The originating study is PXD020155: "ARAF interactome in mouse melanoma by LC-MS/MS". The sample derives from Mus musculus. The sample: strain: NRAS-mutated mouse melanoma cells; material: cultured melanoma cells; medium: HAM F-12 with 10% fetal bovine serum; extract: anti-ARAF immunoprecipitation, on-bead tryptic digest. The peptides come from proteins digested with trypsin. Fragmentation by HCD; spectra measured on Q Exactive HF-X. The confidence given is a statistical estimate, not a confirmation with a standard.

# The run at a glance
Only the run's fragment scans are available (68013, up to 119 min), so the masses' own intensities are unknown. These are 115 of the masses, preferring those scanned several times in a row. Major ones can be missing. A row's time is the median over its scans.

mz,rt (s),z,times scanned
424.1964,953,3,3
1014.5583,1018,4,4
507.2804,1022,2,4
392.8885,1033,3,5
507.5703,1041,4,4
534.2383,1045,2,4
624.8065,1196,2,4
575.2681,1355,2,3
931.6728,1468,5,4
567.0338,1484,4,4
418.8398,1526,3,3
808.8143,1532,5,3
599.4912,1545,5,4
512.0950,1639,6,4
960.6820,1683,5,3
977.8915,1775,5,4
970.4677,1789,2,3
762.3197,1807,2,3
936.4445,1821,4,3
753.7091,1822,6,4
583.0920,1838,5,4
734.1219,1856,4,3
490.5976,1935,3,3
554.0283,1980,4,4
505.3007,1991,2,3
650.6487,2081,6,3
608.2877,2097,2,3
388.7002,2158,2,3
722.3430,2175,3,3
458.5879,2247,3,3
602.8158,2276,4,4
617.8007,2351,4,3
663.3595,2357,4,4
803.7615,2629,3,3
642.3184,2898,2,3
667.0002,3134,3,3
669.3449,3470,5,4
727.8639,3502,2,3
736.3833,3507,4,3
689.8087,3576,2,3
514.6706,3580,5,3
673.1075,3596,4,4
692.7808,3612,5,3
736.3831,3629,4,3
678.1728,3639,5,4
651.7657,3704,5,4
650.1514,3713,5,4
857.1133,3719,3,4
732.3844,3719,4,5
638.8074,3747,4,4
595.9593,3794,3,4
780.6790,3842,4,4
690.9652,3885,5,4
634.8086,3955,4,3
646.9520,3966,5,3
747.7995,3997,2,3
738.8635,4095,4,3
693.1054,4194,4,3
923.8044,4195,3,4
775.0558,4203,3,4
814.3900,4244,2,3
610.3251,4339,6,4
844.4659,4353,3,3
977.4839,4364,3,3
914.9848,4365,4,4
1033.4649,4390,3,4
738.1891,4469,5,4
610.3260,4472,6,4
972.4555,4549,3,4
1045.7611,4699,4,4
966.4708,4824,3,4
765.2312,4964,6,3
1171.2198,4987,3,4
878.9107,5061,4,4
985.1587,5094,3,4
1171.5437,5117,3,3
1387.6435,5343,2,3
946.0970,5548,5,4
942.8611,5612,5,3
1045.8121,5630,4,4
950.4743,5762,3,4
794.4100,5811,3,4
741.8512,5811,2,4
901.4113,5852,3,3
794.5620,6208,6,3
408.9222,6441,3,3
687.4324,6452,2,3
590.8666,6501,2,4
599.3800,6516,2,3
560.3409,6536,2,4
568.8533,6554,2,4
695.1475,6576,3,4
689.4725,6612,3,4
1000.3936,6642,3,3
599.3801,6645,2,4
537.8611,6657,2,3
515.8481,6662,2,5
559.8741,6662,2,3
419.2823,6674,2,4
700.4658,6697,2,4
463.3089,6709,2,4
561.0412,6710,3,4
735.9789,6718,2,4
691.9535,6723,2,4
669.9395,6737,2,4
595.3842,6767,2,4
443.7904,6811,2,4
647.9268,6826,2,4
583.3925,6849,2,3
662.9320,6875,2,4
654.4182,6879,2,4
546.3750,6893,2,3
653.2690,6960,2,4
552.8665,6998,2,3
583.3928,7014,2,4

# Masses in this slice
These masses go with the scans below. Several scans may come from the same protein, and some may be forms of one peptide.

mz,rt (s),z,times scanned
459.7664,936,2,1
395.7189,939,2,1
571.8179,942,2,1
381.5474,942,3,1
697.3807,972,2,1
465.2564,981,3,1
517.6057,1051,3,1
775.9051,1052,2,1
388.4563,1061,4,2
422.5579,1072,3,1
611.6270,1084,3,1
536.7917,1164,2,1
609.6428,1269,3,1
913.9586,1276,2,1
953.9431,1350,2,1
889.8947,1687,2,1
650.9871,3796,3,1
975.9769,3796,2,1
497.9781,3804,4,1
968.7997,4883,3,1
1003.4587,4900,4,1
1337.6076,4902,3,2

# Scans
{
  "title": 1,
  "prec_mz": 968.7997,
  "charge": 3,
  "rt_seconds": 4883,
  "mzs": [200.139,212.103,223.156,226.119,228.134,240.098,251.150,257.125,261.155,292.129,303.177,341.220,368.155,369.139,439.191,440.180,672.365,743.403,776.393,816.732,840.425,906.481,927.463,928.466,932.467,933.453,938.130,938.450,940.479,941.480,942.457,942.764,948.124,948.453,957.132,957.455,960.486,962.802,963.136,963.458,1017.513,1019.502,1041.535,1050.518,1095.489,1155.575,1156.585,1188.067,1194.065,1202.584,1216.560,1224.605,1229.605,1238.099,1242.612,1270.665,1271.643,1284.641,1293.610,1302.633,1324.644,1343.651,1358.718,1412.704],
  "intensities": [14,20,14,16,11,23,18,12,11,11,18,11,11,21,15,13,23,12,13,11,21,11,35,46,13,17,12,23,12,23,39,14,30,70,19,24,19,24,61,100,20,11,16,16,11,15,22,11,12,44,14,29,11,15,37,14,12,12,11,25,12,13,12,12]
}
Annotated peaks: 963.136 [precursor-NH3^3]; 1242.612 [y11]; 1224.605 [y22^2]; 962.802 [precursor-H2O^3]; 240.098 [b2-NH3]; 369.139 [b3-NH3]; 1017.513 [y9]; 960.486 [y8]; 303.177 [y2]; 439.191 [b4-H2O]; 1343.651 [y12]; 440.180 [b4-NH3]; 776.393 [y6]; 1324.644 [y24^2]; 257.125 [b2]; 368.155 [b3-H2O]
Ranked matches:
* QQEAPSNLSVNELLTPQGPSPFTQQR plus a calcium ion in place of two protons (+37.947 Da), site not determined, probability 40%

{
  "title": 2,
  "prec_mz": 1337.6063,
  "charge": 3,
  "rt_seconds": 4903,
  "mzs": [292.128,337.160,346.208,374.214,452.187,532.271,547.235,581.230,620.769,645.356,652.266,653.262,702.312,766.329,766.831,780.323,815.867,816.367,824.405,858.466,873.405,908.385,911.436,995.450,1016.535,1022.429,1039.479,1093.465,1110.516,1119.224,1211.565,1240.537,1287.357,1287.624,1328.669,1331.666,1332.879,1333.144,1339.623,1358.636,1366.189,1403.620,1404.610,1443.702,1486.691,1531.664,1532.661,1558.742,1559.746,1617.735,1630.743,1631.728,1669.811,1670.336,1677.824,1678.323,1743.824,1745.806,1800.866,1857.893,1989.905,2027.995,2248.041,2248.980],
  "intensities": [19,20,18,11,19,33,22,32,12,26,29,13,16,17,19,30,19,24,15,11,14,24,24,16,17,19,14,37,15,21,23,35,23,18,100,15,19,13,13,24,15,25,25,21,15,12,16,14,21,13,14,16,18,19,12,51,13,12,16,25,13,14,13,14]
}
Annotated peaks: 1358.636 [y13]; 1211.565 [y12]; 1486.691 [y14]; 1110.516 [y11]; 873.405 [b16-H2O^2]; 1039.479 [y10]; 1617.735 [y15]; 1745.806 [b16-H2O]; 374.214 [y4]
Ranked matches:
* IRSTSTPNVHMVS[+79.9663]TTAPMDSSLMQFTAQSFSTDAAGR, probability 25%
* IRSTST[+79.9663]PNVHMVSTTAPMDSSLMQFTAQSFSTDAAGR, probability 15%
* IRSTS[+79.9663]TPNVHMVSTTAPMDSSLMQFTAQSFSTDAAGR, probability 10%
* IRS[+79.9663]TSTPNVHMVSTTAPMDSSLMQFTAQSFSTDAAGR, probability 10%
Same sequence; the site is what is uncertain.

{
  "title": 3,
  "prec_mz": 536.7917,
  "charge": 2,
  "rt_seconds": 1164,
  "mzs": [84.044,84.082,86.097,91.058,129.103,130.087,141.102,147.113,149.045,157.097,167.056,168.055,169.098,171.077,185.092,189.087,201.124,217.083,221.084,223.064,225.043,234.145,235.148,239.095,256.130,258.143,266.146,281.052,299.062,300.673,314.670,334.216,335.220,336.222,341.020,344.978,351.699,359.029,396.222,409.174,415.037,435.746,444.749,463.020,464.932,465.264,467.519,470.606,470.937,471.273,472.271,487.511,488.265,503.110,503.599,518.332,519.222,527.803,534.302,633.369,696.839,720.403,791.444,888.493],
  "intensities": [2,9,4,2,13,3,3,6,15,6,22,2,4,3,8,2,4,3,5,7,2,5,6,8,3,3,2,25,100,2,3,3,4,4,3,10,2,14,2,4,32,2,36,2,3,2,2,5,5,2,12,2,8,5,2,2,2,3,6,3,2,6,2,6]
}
Annotated peaks: 444.749 [y9^2]; 129.103 [y1-H2O]; 84.082 [imm. K-NH3]; 488.265 [y10^2]; 185.092 [b2]; 534.302 [y5]; 147.113 [y1]; 888.493 [y9]; 157.097 [a2]; 720.403 [y7]; 130.087 [y1-NH3]; 633.369 [y6]; 256.130 [SPA internal]; 258.143 [ASV internal]; 791.444 [y8]; 435.746 [y9-H2O^2]; 351.699 [y7-H2O^2]; 396.222 [y8^2]
Ranked matches:
* PSPASVSSGRK, probability 99%

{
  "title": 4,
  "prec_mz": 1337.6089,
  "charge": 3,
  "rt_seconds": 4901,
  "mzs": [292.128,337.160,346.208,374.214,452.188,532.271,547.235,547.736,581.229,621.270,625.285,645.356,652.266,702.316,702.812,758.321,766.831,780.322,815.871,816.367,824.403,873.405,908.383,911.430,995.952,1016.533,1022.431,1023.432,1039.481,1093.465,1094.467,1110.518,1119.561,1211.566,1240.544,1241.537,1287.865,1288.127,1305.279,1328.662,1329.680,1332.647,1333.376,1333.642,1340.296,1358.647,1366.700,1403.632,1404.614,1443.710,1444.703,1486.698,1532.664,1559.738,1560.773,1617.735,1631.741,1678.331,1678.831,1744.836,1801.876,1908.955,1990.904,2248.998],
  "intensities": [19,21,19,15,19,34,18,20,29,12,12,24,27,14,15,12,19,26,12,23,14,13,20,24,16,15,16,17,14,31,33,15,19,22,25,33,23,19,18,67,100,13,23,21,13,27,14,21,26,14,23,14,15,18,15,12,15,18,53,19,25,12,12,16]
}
Annotated peaks: 1358.647 [y13]; 911.430 [y9]; 1211.566 [y12]; 1110.518 [y11]; 374.214 [y4]; 1039.481 [y10]; 1486.698 [y14]; 824.403 [y8]; 873.405 [b16-H2O^2]; 1617.735 [y15]
Ranked matches:
* IRSTSTPNVHMVS[+79.9663]TTAPMDSSLMQFTAQSFSTDAAGR, probability 10%
* IRSTSTPNVHMVSTTAPMDS[+79.9663]SLMQFTAQSFSTDAAGR, probability 10%
* IRSTST[+79.9663]PNVHMVSTTAPMDSSLMQFTAQSFSTDAAGR, probability 10%
* IRSTSTPNVHMVSTTAPMDSS[+79.9663]LMQFTAQSFSTDAAGR, probability 10%
Same sequence; the site is what is uncertain.

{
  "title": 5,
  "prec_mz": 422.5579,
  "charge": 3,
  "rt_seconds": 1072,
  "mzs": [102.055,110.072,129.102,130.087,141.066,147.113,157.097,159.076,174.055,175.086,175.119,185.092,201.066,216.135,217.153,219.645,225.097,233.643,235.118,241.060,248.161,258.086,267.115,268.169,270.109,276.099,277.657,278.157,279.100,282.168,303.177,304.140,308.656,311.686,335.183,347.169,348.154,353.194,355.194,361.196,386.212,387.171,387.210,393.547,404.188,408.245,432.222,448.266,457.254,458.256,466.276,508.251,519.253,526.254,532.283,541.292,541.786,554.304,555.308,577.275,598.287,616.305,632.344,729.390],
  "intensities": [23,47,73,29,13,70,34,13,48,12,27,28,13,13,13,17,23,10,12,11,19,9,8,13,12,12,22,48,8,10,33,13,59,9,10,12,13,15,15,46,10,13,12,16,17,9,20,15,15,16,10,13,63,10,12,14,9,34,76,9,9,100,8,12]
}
Annotated peaks: 616.305 [y5]; 519.253 [y4]; 308.656 [y5^2]; 110.072 [imm. H]; 361.196 [y9^3]; 157.097 [a2]; 303.177 [y2]; 185.092 [b2]; 175.119 [y1]; 102.055 [imm. E]; 432.222 [y3]; 393.547 [y10^3]; 353.194 [HSK internal]; 541.292 [y9^2]; 304.140 [b3-H2O]; 532.283 [y9-H2O^2]; 729.390 [y6]; 335.183 [HSK-H2O internal]; 466.276 [HSKL internal]
Ranked matches:
* SPHSKLPSEQR, probability 99%

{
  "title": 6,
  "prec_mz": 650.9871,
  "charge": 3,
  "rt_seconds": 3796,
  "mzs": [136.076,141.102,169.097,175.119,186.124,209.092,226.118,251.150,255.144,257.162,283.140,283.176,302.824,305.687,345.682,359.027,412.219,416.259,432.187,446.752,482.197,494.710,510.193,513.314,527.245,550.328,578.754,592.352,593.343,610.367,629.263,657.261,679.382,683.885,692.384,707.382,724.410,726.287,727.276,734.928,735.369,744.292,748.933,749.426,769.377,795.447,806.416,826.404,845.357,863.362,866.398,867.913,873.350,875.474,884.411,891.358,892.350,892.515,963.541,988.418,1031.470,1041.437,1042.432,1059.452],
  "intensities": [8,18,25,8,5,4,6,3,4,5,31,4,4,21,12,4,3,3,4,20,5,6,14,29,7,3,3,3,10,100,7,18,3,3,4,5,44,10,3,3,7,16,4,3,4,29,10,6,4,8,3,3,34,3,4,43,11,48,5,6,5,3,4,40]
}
Annotated peaks: 610.367 [y5]; 724.410 [y6]; 891.358 [b7]; 1059.452 [b9]; 873.350 [b7-H2O]; 283.140 [PAN internal]; 513.314 [y4]; 795.447 [y7]; 169.097 [PA internal]; 305.687 [y5^2]; 446.752 [y8^2]; 141.102 [PA-CO internal]; 657.261 [b5]; 744.292 [b6]; 510.193 [b4]; 726.287 [b6-H2O]; 593.343 [y5-NH3]; 175.119 [y1]; 863.362 [a7]; 629.263 [a5]; 494.710 [b8^2]; 988.418 [b8]; 707.382 [y6-NH3]; 963.541 [y9]; 257.162 [y4^2]; 482.197 [a4]; 1042.432 [b9-NH3]; 1041.437 [b9-H2O]; 727.276 [b6-NH3]; 875.474 [y8-NH3]; 416.259 [y3]; 578.754 [b10^2]
Ranked matches:
* DQEHFSFPAPANPPLQR, probability 99%

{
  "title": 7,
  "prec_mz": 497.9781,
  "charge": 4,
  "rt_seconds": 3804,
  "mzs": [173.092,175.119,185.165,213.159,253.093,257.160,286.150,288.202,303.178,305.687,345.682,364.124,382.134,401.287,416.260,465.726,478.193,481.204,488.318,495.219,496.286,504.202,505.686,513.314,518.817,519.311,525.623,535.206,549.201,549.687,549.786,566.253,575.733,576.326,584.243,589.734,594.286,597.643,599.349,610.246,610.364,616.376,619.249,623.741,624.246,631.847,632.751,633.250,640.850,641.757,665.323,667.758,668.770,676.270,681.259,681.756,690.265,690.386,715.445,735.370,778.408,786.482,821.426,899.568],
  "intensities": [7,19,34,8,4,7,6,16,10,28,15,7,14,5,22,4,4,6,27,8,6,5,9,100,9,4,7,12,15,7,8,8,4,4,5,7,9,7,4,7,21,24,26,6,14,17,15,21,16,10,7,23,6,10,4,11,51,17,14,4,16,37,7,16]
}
Annotated peaks: 513.314 [y4]; 690.265 [b12^2]; 305.687 [y5^2]; 416.260 [y3]; 633.250 [b11^2]; 610.364 [y5]; 175.119 [y1]; 549.201 [b9^2]; 624.246 [b11-H2O^2]; 681.756 [b12-NH3^2]; 303.178 [y2]; 257.160 [y4^2]; 286.150 [y2-NH3]; 496.286 [y4-NH3]; 681.259 [b12-H2O^2]
Ranked matches:
* DQEHFSFPAPANPPLQR with a calcium ion in place of two protons (+37.947 Da); the site is not settled, probability 40%

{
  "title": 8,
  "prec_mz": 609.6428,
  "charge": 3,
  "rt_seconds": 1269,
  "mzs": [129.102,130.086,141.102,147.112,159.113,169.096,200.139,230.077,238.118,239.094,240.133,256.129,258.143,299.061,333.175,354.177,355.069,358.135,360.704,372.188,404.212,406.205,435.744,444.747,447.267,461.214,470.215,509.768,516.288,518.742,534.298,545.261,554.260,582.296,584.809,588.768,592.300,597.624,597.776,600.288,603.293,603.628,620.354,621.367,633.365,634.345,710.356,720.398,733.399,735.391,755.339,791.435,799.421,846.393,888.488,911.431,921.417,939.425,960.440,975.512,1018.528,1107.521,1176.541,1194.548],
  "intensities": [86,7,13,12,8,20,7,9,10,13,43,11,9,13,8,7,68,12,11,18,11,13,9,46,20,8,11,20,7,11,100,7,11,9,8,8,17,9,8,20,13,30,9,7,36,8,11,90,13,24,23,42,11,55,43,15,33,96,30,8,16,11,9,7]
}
Against scan 3, the neutral mass is about 754.34 Da heavier. Recurring here: scan 3's y1, y5, y6, y7, y8, y9 and y9^2. Shifted by that mass: that scan's b2 to 939.425 (b11 here).
Annotated peaks: 534.298 [y5]; 939.425 [b11]; 720.398 [y7]; 129.102 [y1-H2O]; 444.747 [y9^2]; 888.488 [y9]; 240.133 [ASV-H2O internal]; 791.435 [y8]; 633.365 [y6]; 921.417 [b11-H2O]; 735.391 [y15^2]; 755.339 [b9]; 447.267 [y4]; 169.096 [AP internal]; 911.431 [a11]; 141.102 [AP-CO internal]; 147.112 [y1]; 358.135 [b5]; 360.704 [y7^2]; 518.742 [b12^2]; 554.260 [b13^2]; 470.215 [b11^2]; 256.129 [SPA internal]; 1107.521 [b13]; 799.421 [y17^2]; 238.118 [SPA-H2O internal]; 435.744 [y9-H2O^2]; 258.143 [ASV internal]; 1176.541 [b14-H2O]; 230.077 [b3]; 582.296 [PRGSPS internal]; 597.776 [b14^2]; 461.214 [b11-H2O^2]; 588.768 [b14-H2O^2]; 975.512 [y10]; 545.261 [b13-H2O^2]; 130.086 [y1-NH3]; 1194.548 [b14]; 516.288 [y5-H2O]
Ranked matches:
* GGDGAPRGSPSPASVSSGRK, probability 99%

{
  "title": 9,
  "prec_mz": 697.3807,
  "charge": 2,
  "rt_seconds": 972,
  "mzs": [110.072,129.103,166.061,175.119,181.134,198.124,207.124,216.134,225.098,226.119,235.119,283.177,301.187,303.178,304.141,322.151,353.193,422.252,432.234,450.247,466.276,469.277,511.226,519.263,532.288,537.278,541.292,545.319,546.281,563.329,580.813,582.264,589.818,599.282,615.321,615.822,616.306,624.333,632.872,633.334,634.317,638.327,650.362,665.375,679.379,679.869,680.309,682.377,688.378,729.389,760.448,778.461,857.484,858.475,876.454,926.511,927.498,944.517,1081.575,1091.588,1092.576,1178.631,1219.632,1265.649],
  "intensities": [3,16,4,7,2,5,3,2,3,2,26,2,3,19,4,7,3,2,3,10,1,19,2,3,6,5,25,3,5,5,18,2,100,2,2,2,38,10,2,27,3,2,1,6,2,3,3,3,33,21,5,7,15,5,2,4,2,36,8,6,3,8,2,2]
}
Against scan 5, this peptide measures about 128.09 Da heavier. Recurring here: that scan's y1, y2, y5, y6 and y9^2.
Annotated peaks: 589.818 [y10^2]; 616.306 [y5]; 944.517 [y8]; 688.378 [precursor-H2O^2]; 633.334 [y11^2]; 235.119 [PH internal]; 541.292 [y9^2]; 729.389 [y6]; 303.178 [y2]; 580.813 [y10-H2O^2]; 857.484 [y7]; 450.247 [b4]; 624.333 [y11-H2O^2]; 1081.575 [y9]; 1178.631 [y10]; 778.461 [b7]; 322.151 [SPH internal]; 175.119 [y1]; 532.288 [y9-H2O^2]; 1091.588 [b10]; 665.375 [b6]; 198.124 [b2-H2O]; 537.278 [b5]; 563.329 [PHSKL internal]; 760.448 [b7-H2O]; 926.511 [y8-H2O]; 304.141 [SPH-H2O internal]; 519.263 [b5-H2O]; 207.124 [PH-CO internal]; 432.234 [b4-H2O]; 353.193 [HSK internal]; 225.098 [HS internal]; 110.072 [imm. H]; 216.134 [b2]; 599.282 [y5-NH3]; 927.498 [y8-NH3]; 422.252 [a4]; 466.276 [HSKL internal]
Ranked matches:
* KSPHSKLPSEQR, probability 99%

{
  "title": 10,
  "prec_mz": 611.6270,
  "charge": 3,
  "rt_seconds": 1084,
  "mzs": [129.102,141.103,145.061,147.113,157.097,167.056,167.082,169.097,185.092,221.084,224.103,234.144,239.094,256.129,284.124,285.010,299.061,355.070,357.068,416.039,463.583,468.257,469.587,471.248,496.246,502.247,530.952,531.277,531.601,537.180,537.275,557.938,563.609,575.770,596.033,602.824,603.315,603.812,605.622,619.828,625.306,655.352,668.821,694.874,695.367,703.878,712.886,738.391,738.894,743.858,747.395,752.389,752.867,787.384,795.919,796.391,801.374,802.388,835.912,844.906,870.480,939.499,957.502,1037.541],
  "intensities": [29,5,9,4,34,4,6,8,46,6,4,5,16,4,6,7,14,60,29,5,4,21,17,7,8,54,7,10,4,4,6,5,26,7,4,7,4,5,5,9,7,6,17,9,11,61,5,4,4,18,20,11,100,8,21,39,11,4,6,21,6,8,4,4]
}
Annotated peaks: 752.867 [y14^2]; 703.878 [y14-H3PO4^2]; 185.092 [SP internal]; 157.097 [SP-CO internal]; 129.102 [y1-H2O]; 563.609 [y16^3]; 468.257 [y4]; 844.906 [y16^2]; 795.919 [y16-H3PO4^2]; 747.395 [y15-H3PO4^2]; 743.858 [y14-H2O^2]; 668.821 [y12^2]; 145.061 [b2]; 619.828 [y12-H3PO4^2]; 787.384 [y15-H2O^2]; 169.097 [PA internal]; 625.306 [y11^2]; 575.770 [y10^2]; 655.352 [y13-H3PO4^2]; 167.082 [SP-H2O internal]; 537.275 [y5-H3PO4]; 835.912 [y16-H2O^2]; 141.103 [PA-CO internal]; 605.622 [precursor-H2O^3]; 234.144 [y2]; 147.113 [y1]; 224.103 [b3-H2O]; 256.129 [SPA internal]
Ranked matches:
* GSPSPASVSSGRKS[+79.9663]PHSK, probability 85%
* GSPSPASVS[+79.9663]SGRKSPHSK, probability 10%
Same sequence; the site is what is uncertain.

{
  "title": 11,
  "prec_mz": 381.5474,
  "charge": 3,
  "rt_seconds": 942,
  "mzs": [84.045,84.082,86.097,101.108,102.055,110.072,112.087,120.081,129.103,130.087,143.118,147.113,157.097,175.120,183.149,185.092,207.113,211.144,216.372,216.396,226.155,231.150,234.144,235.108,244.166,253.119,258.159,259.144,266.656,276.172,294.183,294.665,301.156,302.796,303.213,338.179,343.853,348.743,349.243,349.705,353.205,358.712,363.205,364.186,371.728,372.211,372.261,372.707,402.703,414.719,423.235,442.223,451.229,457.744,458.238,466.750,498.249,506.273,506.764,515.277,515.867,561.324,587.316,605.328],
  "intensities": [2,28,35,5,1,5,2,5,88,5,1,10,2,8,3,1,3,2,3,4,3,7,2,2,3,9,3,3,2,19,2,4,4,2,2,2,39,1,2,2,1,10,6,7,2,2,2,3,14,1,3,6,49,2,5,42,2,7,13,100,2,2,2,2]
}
Annotated peaks: 515.277 [y8^2]; 129.103 [y1-H2O]; 466.750 [y7^2]; 343.853 [y8^3]; 86.097 [imm. L/I]; 84.082 [imm. K-NH3]; 506.764 [y8-NH3^2]; 358.712 [y5^2]; 147.113 [y1]; 506.273 [y8-H2O^2]; 130.087 [y1-NH3]; 458.238 [y7-NH3^2]; 101.108 [imm. K]; 423.235 [y6^2]; 183.149 [a2]; 84.045 [imm. E-H2O]; 303.213 [y2]; 112.087 [imm. R-NH3]; 457.744 [y7-H2O^2]; 349.705 [y5-H2O^2]; 211.144 [b2]; 102.055 [imm. E]; 414.719 [y6-NH3^2]
Ranked matches:
* LPSEQRERK, probability 99%

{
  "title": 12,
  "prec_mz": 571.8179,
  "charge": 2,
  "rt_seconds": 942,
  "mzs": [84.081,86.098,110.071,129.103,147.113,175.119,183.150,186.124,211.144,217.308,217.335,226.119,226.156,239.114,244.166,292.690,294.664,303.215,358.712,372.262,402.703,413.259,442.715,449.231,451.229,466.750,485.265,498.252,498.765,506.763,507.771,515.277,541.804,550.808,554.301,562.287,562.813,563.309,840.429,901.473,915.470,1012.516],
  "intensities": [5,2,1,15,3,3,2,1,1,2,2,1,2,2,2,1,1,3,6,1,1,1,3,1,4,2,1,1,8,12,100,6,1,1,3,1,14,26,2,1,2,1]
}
Same neutral mass as scan 11, in a different charge state and at about the same time. Shared peaks include scan 11's b2, y1, y2, y5^2, y7^2 and y8^2.
Annotated peaks: 563.309 [precursor-NH3^2]; 129.103 [y1-H2O]; 562.813 [precursor-H2O^2]; 506.763 [y8-NH3^2]; 498.765 [b8^2]; 358.712 [y5^2]; 515.277 [y8^2]; 84.081 [imm. K-NH3]; 303.215 [y2]; 147.113 [y1]; 183.150 [a2]; 840.429 [b7]; 86.098 [imm. L/I]; 915.470 [y7-NH3]; 466.750 [y7^2]; 211.144 [b2]; 1012.516 [y8-NH3]
Ranked matches:
* LPSEQRERK, probability 99%

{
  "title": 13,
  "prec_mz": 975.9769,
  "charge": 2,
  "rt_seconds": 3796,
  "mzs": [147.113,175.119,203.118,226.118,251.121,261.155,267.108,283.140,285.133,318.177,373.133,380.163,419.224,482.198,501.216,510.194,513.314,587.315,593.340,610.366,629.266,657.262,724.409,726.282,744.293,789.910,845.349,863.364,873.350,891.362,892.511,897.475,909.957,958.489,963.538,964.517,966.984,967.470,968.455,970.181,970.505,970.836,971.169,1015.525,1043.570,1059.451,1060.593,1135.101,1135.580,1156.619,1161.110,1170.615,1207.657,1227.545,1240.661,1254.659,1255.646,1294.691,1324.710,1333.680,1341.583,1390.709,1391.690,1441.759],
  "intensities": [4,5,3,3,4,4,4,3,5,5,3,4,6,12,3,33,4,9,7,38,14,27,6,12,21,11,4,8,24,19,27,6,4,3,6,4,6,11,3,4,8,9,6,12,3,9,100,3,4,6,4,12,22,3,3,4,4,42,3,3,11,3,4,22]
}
Same neutral mass as scan 6, at another charge and at about the same time. Shared peaks include scan 6's b6, b7, b9, y1, y4, y5, y6 and y9.
Annotated peaks: 1060.593 [y10]; 1294.691 [y12]; 610.366 [y5]; 510.194 [b4]; 657.262 [b5]; 873.350 [b7-H2O]; 1441.759 [y13]; 1207.657 [y11]; 744.293 [b6]; 891.362 [b7]; 629.266 [a5]; 726.282 [b6-H2O]; 482.198 [a4]; 967.470 [precursor-NH3^2]; 1341.583 [b12]; 789.910 [y14^2]; 1059.451 [b9]; 863.364 [a7]; 593.340 [y5-NH3]; 724.409 [y6]; 963.538 [y9]; 175.119 [y1]; 285.133 [HF internal]; 267.108 [EH internal]; 513.314 [y4]; 909.957 [y16-NH3^2]; 1043.570 [y10-NH3]; 373.133 [b3]; 1227.545 [b11]; 283.140 [PAN internal]
Ranked matches:
* DQEHFSFPAPANPPLQR, probability 99%
Probably mixed in: FMTLLGHSRPIWYVGRDPAAAPATGNK, 3+, precursor 976.18. Ions: 147.113 [y1]; 261.155 [y2]; 318.177 [y3]; 380.163 [b3]; 419.224 [y4]; 587.315 [y6]; 897.475 [y10]

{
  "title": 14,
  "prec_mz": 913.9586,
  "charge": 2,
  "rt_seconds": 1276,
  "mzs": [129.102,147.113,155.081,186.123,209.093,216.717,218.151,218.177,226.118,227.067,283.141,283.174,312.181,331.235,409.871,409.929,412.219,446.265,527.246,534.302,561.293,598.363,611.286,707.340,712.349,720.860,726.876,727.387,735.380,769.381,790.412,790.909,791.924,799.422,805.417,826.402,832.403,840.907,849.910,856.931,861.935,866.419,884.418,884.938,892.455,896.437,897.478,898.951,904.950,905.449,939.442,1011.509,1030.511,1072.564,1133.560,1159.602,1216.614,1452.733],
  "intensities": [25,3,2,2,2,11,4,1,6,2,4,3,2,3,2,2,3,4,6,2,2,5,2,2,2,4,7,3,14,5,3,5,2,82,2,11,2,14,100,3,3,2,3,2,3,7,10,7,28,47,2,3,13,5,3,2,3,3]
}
Same neutral mass as scan 8, in a different charge state and at about the same time. Recurring here: that scan's b11, y1, y5 and y17^2.
Annotated peaks: 799.422 [y17^2]; 905.449 [precursor-NH3^2]; 904.950 [precursor-H2O^2]; 129.102 [y1-H2O]; 840.907 [b19^2]; 726.876 [y15-NH3^2]; 226.118 [GAP internal]; 1072.564 [y11]; 790.909 [y17-NH3^2]; 856.931 [y18^2]; 1216.614 [y13]; 147.113 [y1]; 1452.733 [y15-NH3]; 790.412 [y17-H2O^2]; 1159.602 [y12]; 939.442 [b11]; 611.286 [b7]; 534.302 [y5]; 832.403 [b19-NH3^2]
Ranked matches:
* GGDGAPRGSPSPASVSSGRK, probability 90%

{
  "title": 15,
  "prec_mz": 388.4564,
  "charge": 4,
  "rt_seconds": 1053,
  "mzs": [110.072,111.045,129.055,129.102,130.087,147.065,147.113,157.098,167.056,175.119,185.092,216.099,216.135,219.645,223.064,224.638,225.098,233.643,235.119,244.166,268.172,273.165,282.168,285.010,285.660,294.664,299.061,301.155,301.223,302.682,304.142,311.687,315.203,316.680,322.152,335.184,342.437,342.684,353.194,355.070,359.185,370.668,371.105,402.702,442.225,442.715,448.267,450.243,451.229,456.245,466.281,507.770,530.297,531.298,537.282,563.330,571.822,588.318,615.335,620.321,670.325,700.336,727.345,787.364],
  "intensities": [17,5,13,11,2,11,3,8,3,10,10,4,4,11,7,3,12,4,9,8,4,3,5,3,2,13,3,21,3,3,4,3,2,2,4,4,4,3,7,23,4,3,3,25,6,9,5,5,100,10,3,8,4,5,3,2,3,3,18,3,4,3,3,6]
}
Compared with scan 5, the neutral mass is about 285.14 Da heavier. Recurring here: that scan's b2 and y1. Shifted by that mass, divided by the ion's charge: scan 5's y2 to 588.318 (y4 here), y5^2 to 451.229 (y7^2 here), y9^3 to 456.245 (y11^3 here).
Annotated peaks: 451.229 [y7^2]; 402.702 [y6^2]; 301.155 [y7^3]; 615.335 [y10^2]; 110.072 [imm. H]; 294.664 [y4^2]; 225.098 [HS internal]; 185.092 [b2]; 456.245 [y11^3]; 175.119 [y1]; 235.119 [PH internal]; 442.715 [y7-NH3^2]; 507.770 [y8^2]; 157.098 [a2]; 353.194 [HSK internal]; 442.225 [y7-H2O^2]; 787.364 [y6-NH3]; 450.243 [PHSK internal]; 304.142 [b3-H2O]; 322.152 [b3]; 335.184 [HSK-H2O internal]; 359.185 [y5^2]; 216.135 [SK internal]; 342.437 [y11^4]; 571.822 [y9^2]; 466.281 [HSKL internal]; 700.336 [y5-NH3]; 588.318 [y4]; 537.282 [b5]; 316.680 [b6-H2O^2]; 285.660 [y4-H2O^2]; 563.330 [PHSKL internal]
Ranked matches:
* SPHSKLPSEQRER, probability 99%

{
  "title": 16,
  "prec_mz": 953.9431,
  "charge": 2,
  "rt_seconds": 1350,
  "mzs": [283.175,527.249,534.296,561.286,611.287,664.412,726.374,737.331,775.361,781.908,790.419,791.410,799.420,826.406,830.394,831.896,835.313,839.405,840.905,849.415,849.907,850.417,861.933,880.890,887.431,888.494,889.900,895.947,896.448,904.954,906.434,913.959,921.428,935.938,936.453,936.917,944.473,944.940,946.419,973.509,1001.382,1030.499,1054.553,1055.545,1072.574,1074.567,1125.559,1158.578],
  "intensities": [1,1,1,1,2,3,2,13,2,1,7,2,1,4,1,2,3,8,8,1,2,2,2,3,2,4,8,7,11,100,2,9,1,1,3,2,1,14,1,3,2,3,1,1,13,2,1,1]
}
Relative to scan 8, this peptide measures about 79.97 Da heavier. Shared peaks include scan 8's y5 and y9. Shifted by that mass, divided by the ion's charge: scan 8's b9 to 835.313, y17^2 to 839.405.
Annotated peaks: 904.954 [precursor-H3PO4^2]; 944.940 [precursor-H2O^2]; 1072.574 [y11]; 737.331 [b9-H3PO4]; 839.405 [y17^2]; 790.419 [y17-H3PO4^2]; 888.494 [y9]; 835.313 [b9]; 880.890 [b19^2]; 831.896 [b19-H3PO4^2]; 1001.382 [b11-H2O]; 611.287 [b7]; 830.394 [y17-H2O^2]; 921.428 [b11-H3PO4]; 1055.545 [y11-NH3]; 1054.553 [y11-H2O]; 534.296 [y5]
Ranked matches:
* GGDGAPRGS[+79.9663]PSPASVSSGRK, probability 90%

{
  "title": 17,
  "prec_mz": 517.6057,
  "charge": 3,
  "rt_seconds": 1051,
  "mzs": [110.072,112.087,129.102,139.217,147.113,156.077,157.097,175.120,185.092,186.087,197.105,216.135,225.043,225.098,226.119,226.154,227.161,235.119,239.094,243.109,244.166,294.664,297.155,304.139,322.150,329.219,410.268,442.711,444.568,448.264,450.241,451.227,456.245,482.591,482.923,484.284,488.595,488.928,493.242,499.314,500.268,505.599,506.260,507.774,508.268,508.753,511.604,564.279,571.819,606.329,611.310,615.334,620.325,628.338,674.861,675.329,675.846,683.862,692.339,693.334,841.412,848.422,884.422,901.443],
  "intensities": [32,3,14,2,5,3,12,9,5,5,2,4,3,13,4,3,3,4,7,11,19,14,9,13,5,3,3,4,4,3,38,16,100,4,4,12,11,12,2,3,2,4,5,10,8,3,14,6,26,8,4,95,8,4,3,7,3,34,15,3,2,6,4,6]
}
Same neutral mass as scan 15, at another charge and at about the same time. Shared peaks include scan 15's b3, y1, y4^2, y7^2, y8^2, y9^2, y10^2 and y11^3.
Annotated peaks: 456.245 [y11^3]; 615.334 [y10^2]; 683.862 [y11^2]; 110.072 [imm. H]; 571.819 [y9^2]; 451.227 [y7^2]; 294.664 [y4^2]; 511.604 [precursor-H2O^3]; 225.098 [HS internal]; 304.139 [b3-H2O]; 157.097 [a2]; 488.928 [y12^3 isotope]; 488.595 [y12^3]; 507.774 [y8^2]; 175.120 [y1]; 606.329 [y10-H2O^2]; 901.443 [y7]; 322.150 [b3]; 185.092 [b2]; 884.422 [y7-NH3]; 216.135 [SK internal]; 235.119 [PH internal]; 442.711 [y7-NH3^2]; 329.219 [SKL internal]; 674.861 [y11-H2O^2]; 112.087 [imm. R-NH3]; 197.105 [HS-CO internal]
Ranked matches:
* SPHSKLPSEQRER, probability 99%
Probably mixed in: ANGVQAQM[+15.9949]AK, 2+, precursor 517.26. Ions: 147.113 [y1]; 186.087 [b2]; 243.109 [b3]; 493.242 [y4]; 564.279 [y5]; 692.339 [y6]

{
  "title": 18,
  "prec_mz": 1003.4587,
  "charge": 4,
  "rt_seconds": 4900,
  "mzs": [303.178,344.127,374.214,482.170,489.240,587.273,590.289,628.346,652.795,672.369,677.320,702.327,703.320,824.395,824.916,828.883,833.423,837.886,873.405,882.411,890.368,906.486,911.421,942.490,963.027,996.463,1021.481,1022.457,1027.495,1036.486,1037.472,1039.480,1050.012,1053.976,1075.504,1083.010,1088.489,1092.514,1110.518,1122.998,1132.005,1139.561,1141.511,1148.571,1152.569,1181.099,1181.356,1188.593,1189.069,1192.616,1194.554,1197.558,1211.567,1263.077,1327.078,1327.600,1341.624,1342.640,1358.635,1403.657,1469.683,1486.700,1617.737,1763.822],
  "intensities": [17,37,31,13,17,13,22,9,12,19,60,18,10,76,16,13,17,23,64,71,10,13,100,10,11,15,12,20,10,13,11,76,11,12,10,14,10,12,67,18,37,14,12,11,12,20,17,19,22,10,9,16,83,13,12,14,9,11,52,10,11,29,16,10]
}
Annotated peaks: 911.421 [y9]; 1211.567 [y12]; 1039.480 [y10]; 824.395 [y8]; 882.411 [b16^2]; 1110.518 [y11]; 873.405 [b16-H2O^2]; 677.320 [y7]; 1358.635 [y13]; 1132.005 [b21-H2O^2]; 344.127 [PMD internal]; 374.214 [y4]; 1486.700 [y14]; 837.886 [b15-H2O^2]; 590.289 [y6]; 1022.457 [y10-NH3]; 702.327 [b12^2]; 833.423 [b16-H3PO4^2]; 303.178 [y3]; 489.240 [y5]; 1617.737 [y15]; 1197.558 [b22^2]; 996.463 [b18^2]; 1263.077 [b23^2]; 587.273 [b10^2]; 1036.486 [b9]; 652.795 [b11^2]; 1327.078 [b24^2]; 1092.514 [y11-H2O]; 1053.976 [b19^2]; 1021.481 [y10-H2O]; 1148.571 [b22-H3PO4^2]; 1469.683 [y14-NH3]; 1088.489 [b20-H2O^2]; 1403.657 [b12]; 1763.822 [b16]; 628.346 [b6-H3PO4]; 1341.624 [y13-NH3]; 1194.554 [y12-NH3]
Ranked matches:
* IRSTST[+79.9663]PNVHMVSTTAPMDSSLMQFTAQSFSTDAAGR, probability 40%
* IRSTS[+79.9663]TPNVHMVSTTAPMDSSLMQFTAQSFSTDAAGR, probability 25%
* IRS[+79.9663]TSTPNVHMVSTTAPMDSSLMQFTAQSFSTDAAGR, probability 25%
* IRST[+79.9663]STPNVHMVSTTAPMDSSLMQFTAQSFSTDAAGR, probability 10%
Same sequence; the site is what is uncertain.

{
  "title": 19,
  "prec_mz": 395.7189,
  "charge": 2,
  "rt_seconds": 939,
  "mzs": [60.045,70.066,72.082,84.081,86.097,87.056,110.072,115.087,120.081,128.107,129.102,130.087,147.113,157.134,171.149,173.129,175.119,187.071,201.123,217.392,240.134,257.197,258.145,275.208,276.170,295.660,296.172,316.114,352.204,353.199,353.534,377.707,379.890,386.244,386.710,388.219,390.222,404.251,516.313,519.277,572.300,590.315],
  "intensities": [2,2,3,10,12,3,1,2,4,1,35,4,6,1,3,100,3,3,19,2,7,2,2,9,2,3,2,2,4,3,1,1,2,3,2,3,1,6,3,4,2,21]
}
Annotated peaks: 173.129 [a2]; 129.102 [y1-H2O]; 590.315 [y5]; 201.123 [b2]; 86.097 [imm. L/I]; 84.081 [imm. K-NH3]; 275.208 [y2]; 240.134 [EK-H2O internal]; 147.113 [y1]; 404.251 [y3]; 352.204 [y6^2]; 519.277 [y4]; 130.087 [y1-NH3]; 386.244 [y3-H2O]; 187.071 [AD internal]; 295.660 [y5^2]; 258.145 [EK internal]; 386.710 [precursor-H2O^2]; 60.045 [a1]; 316.114 [ADE internal]; 257.197 [y2-H2O]; 572.300 [y5-H2O]
Ranked matches:
* SLADEKK, probability 99%

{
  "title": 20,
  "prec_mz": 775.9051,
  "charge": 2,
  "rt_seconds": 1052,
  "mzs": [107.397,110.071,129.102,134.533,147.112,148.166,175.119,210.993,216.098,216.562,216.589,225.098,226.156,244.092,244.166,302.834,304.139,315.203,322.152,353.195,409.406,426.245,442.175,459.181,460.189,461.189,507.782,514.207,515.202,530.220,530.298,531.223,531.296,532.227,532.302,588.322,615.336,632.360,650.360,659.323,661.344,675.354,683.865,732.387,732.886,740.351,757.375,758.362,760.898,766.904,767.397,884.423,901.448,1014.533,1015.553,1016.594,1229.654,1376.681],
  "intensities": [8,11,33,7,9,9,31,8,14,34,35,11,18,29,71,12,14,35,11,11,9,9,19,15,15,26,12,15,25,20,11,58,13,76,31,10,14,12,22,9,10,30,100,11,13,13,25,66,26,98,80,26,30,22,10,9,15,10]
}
Same neutral mass as scan 17, at another charge and at about the same time. Shared peaks include scan 17's b3, y1, y7, y10^2 and y11^2.
Annotated peaks: 683.865 [y11^2]; 766.904 [precursor-H2O^2]; 767.397 [precursor-NH3^2]; 175.119 [y1]; 901.448 [y7]; 675.354 [y11-NH3^2]; 884.423 [y7-NH3]; 1014.533 [y8]; 650.360 [b6]; 1229.654 [y10]; 304.139 [b3-H2O]; 615.336 [y10^2]; 732.886 [y12^2 isotope]; 632.360 [b6-H2O]; 110.071 [imm. H]; 353.195 [HSK internal]; 732.387 [y12^2]; 322.152 [b3]; 1376.681 [b12]; 588.322 [y4]
Ranked matches:
* SPHSKLPSEQRER, probability 99%

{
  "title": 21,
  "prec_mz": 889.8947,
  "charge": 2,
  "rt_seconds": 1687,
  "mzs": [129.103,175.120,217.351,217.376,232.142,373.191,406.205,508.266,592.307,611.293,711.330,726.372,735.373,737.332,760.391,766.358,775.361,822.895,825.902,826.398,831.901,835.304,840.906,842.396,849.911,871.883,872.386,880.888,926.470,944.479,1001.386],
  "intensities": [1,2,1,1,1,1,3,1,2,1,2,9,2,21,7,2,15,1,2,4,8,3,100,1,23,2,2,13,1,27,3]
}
Compared with scan 16, the neutral mass is about 128.10 Da lighter. The peaks in common include scan 16's b7 and b9. Shifted by that mass, divided by the ion's charge: that scan's y5 to 406.205 (y4 here), y9 to 760.391 (y8 here), y11 to 944.479 (y10 here), y17^2 to 775.361 (y16^2 here).
Annotated peaks: 840.906 [precursor-H3PO4^2]; 944.479 [y10]; 737.332 [b9-H3PO4]; 775.361 [y16^2]; 880.888 [precursor-H2O^2]; 726.372 [y16-H3PO4^2]; 760.391 [y8]; 835.304 [b9]; 406.205 [y4]; 1001.386 [b11-H2O]; 711.330 [y14^2]; 766.358 [y16-H2O^2]; 175.120 [y1]; 592.307 [y6]; 611.293 [b7]; 926.470 [y10-H2O]; 232.142 [y2]
Ranked matches:
* GGDGAPRGS[+79.9663]PSPASVSSGR, probability 99%

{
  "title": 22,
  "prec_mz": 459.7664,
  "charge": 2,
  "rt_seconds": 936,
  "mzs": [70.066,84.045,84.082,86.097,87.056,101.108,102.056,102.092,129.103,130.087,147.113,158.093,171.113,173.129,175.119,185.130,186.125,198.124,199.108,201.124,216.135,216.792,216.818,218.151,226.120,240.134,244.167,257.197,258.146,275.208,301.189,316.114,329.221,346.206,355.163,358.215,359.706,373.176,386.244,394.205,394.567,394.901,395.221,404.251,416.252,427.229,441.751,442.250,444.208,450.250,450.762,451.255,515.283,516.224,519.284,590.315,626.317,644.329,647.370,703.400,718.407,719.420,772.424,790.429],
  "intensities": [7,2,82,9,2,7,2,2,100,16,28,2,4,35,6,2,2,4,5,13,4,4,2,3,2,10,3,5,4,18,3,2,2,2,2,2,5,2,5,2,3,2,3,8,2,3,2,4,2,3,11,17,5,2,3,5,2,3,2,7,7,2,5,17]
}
Against scan 19, this peptide measures about 128.09 Da heavier. Shared peaks include that scan's y1, y2, y3, y4 and y5. Shifted by that mass: scan 19's b2 to 329.221 (b3 here).
Annotated peaks: 129.103 [y1-H2O]; 84.082 [imm. K-NH3]; 147.113 [y1]; 275.208 [y2]; 451.255 [precursor-NH3^2]; 790.429 [y7]; 130.087 [y1-NH3]; 450.762 [precursor-H2O^2]; 86.097 [imm. L/I]; 404.251 [y3]; 703.400 [y6]; 101.108 [a1]; 386.244 [y3-H2O]; 772.424 [b7]; 515.283 [b5]; 199.108 [b2-NH3]; 590.315 [y5]; 257.197 [y2-H2O]; 258.146 [b5^2]; 216.135 [b2]; 198.124 [b2-H2O]; 519.284 [y4]; 644.329 [b6]; 84.045 [imm. E-H2O]; 102.056 [imm. E]; 626.317 [b6-H2O]; 316.114 [ADE internal]; 355.163 [DEK-H2O internal]; 329.221 [b3]; 373.176 [DEK internal]; 444.208 [ADEK internal]
Ranked matches:
* KSLADEKK, probability 99%

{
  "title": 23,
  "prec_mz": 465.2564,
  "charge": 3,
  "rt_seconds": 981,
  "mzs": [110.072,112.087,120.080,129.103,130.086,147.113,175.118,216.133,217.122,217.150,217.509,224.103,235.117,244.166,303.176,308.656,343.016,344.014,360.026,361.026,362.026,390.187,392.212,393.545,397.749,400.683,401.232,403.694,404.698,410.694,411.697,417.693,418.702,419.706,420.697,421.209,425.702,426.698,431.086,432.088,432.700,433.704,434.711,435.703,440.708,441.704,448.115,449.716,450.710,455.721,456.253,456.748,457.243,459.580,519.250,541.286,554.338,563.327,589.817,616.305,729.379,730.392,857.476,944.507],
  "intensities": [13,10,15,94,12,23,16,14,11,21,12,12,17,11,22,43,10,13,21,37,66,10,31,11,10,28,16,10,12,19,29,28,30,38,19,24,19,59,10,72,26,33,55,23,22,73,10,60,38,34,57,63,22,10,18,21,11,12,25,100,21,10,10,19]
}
The same neutral mass as scan 9, at another charge and at about the same time. Recurring here: that scan's y1, y2, y5, y6, y7, y8, y9^2 and y10^2.
Annotated peaks: 616.305 [y5]; 308.656 [y5^2]; 589.817 [y10^2]; 303.176 [y2]; 541.286 [y9^2]; 729.379 [y6]; 944.507 [y8]; 519.250 [y4]; 175.118 [y1]; 216.133 [b2]; 110.072 [imm. H]; 393.545 [y10^3]; 112.087 [imm. R-NH3]; 857.476 [y7]; 459.580 [precursor-NH3^3]
Ranked matches:
* KSPHSKLPSEQR, probability 99%

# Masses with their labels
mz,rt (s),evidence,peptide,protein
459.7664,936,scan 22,KSLADEKK,Araf
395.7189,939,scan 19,SLADEKK,Araf
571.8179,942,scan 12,LPSEQRERK,Araf
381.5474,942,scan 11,LPSEQRERK,Araf
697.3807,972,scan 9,KSPHSKLPSEQR,Araf
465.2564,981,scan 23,KSPHSKLPSEQR,Araf
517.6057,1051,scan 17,SPHSKLPSEQRER,Araf
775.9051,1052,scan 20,SPHSKLPSEQRER,Araf
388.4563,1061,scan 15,SPHSKLPSEQRER,Araf
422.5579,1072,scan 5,SPHSKLPSEQR,Araf
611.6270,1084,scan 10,GSPSPASVSSGRKS[+79.9663]PHSK (site uncertain),Araf
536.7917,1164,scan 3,PSPASVSSGRK,Araf
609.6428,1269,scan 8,GGDGAPRGSPSPASVSSGRK,Araf
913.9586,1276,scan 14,GGDGAPRGSPSPASVSSGRK,Araf
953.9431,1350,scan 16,GGDGAPRGS[+79.9663]PSPASVSSGRK,Araf
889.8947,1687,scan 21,GGDGAPRGS[+79.9663]PSPASVSSGR,Araf
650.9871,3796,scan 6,DQEHFSFPAPANPPLQR,Araf
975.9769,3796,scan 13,DQEHFSFPAPANPPLQR,Araf
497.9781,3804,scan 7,DQEHFSFPAPANPPLQR with a calcium ion in place of two protons (+37.947 Da) (unlocalised) (only a guess),"Araf, if the peptide is right"
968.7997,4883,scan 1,"QQEAPSNLSVNELLTPQGPSPFTQQR and a calcium ion in place of two protons (+37.947 Da), position not fixed by the fragments (only a guess)","Araf, if the peptide is right"
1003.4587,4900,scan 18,IRSTST[+79.9663]PNVHMVSTTAPMDSSLMQFTAQSFSTDAAGR (site uncertain),Araf
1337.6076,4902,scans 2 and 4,IRSTSTPNVHMVS[+79.9663]TTAPMDSSLMQFTAQSFSTDAAGR (only a guess),"Araf, if the peptide is right"

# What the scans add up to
- Scans 3, 5, 6, 8, 9, 10, 11, 12, 13, 14, 15, 16, 17, 18, 19, 20, 21, 22 and 23: 12 peptides of Serine/threonine-protein kinase A-Raf (Araf, P04627). These scans cover residues 193-287 of its 604 residues. Scans 1, 2, 4 and 7 may belong here too.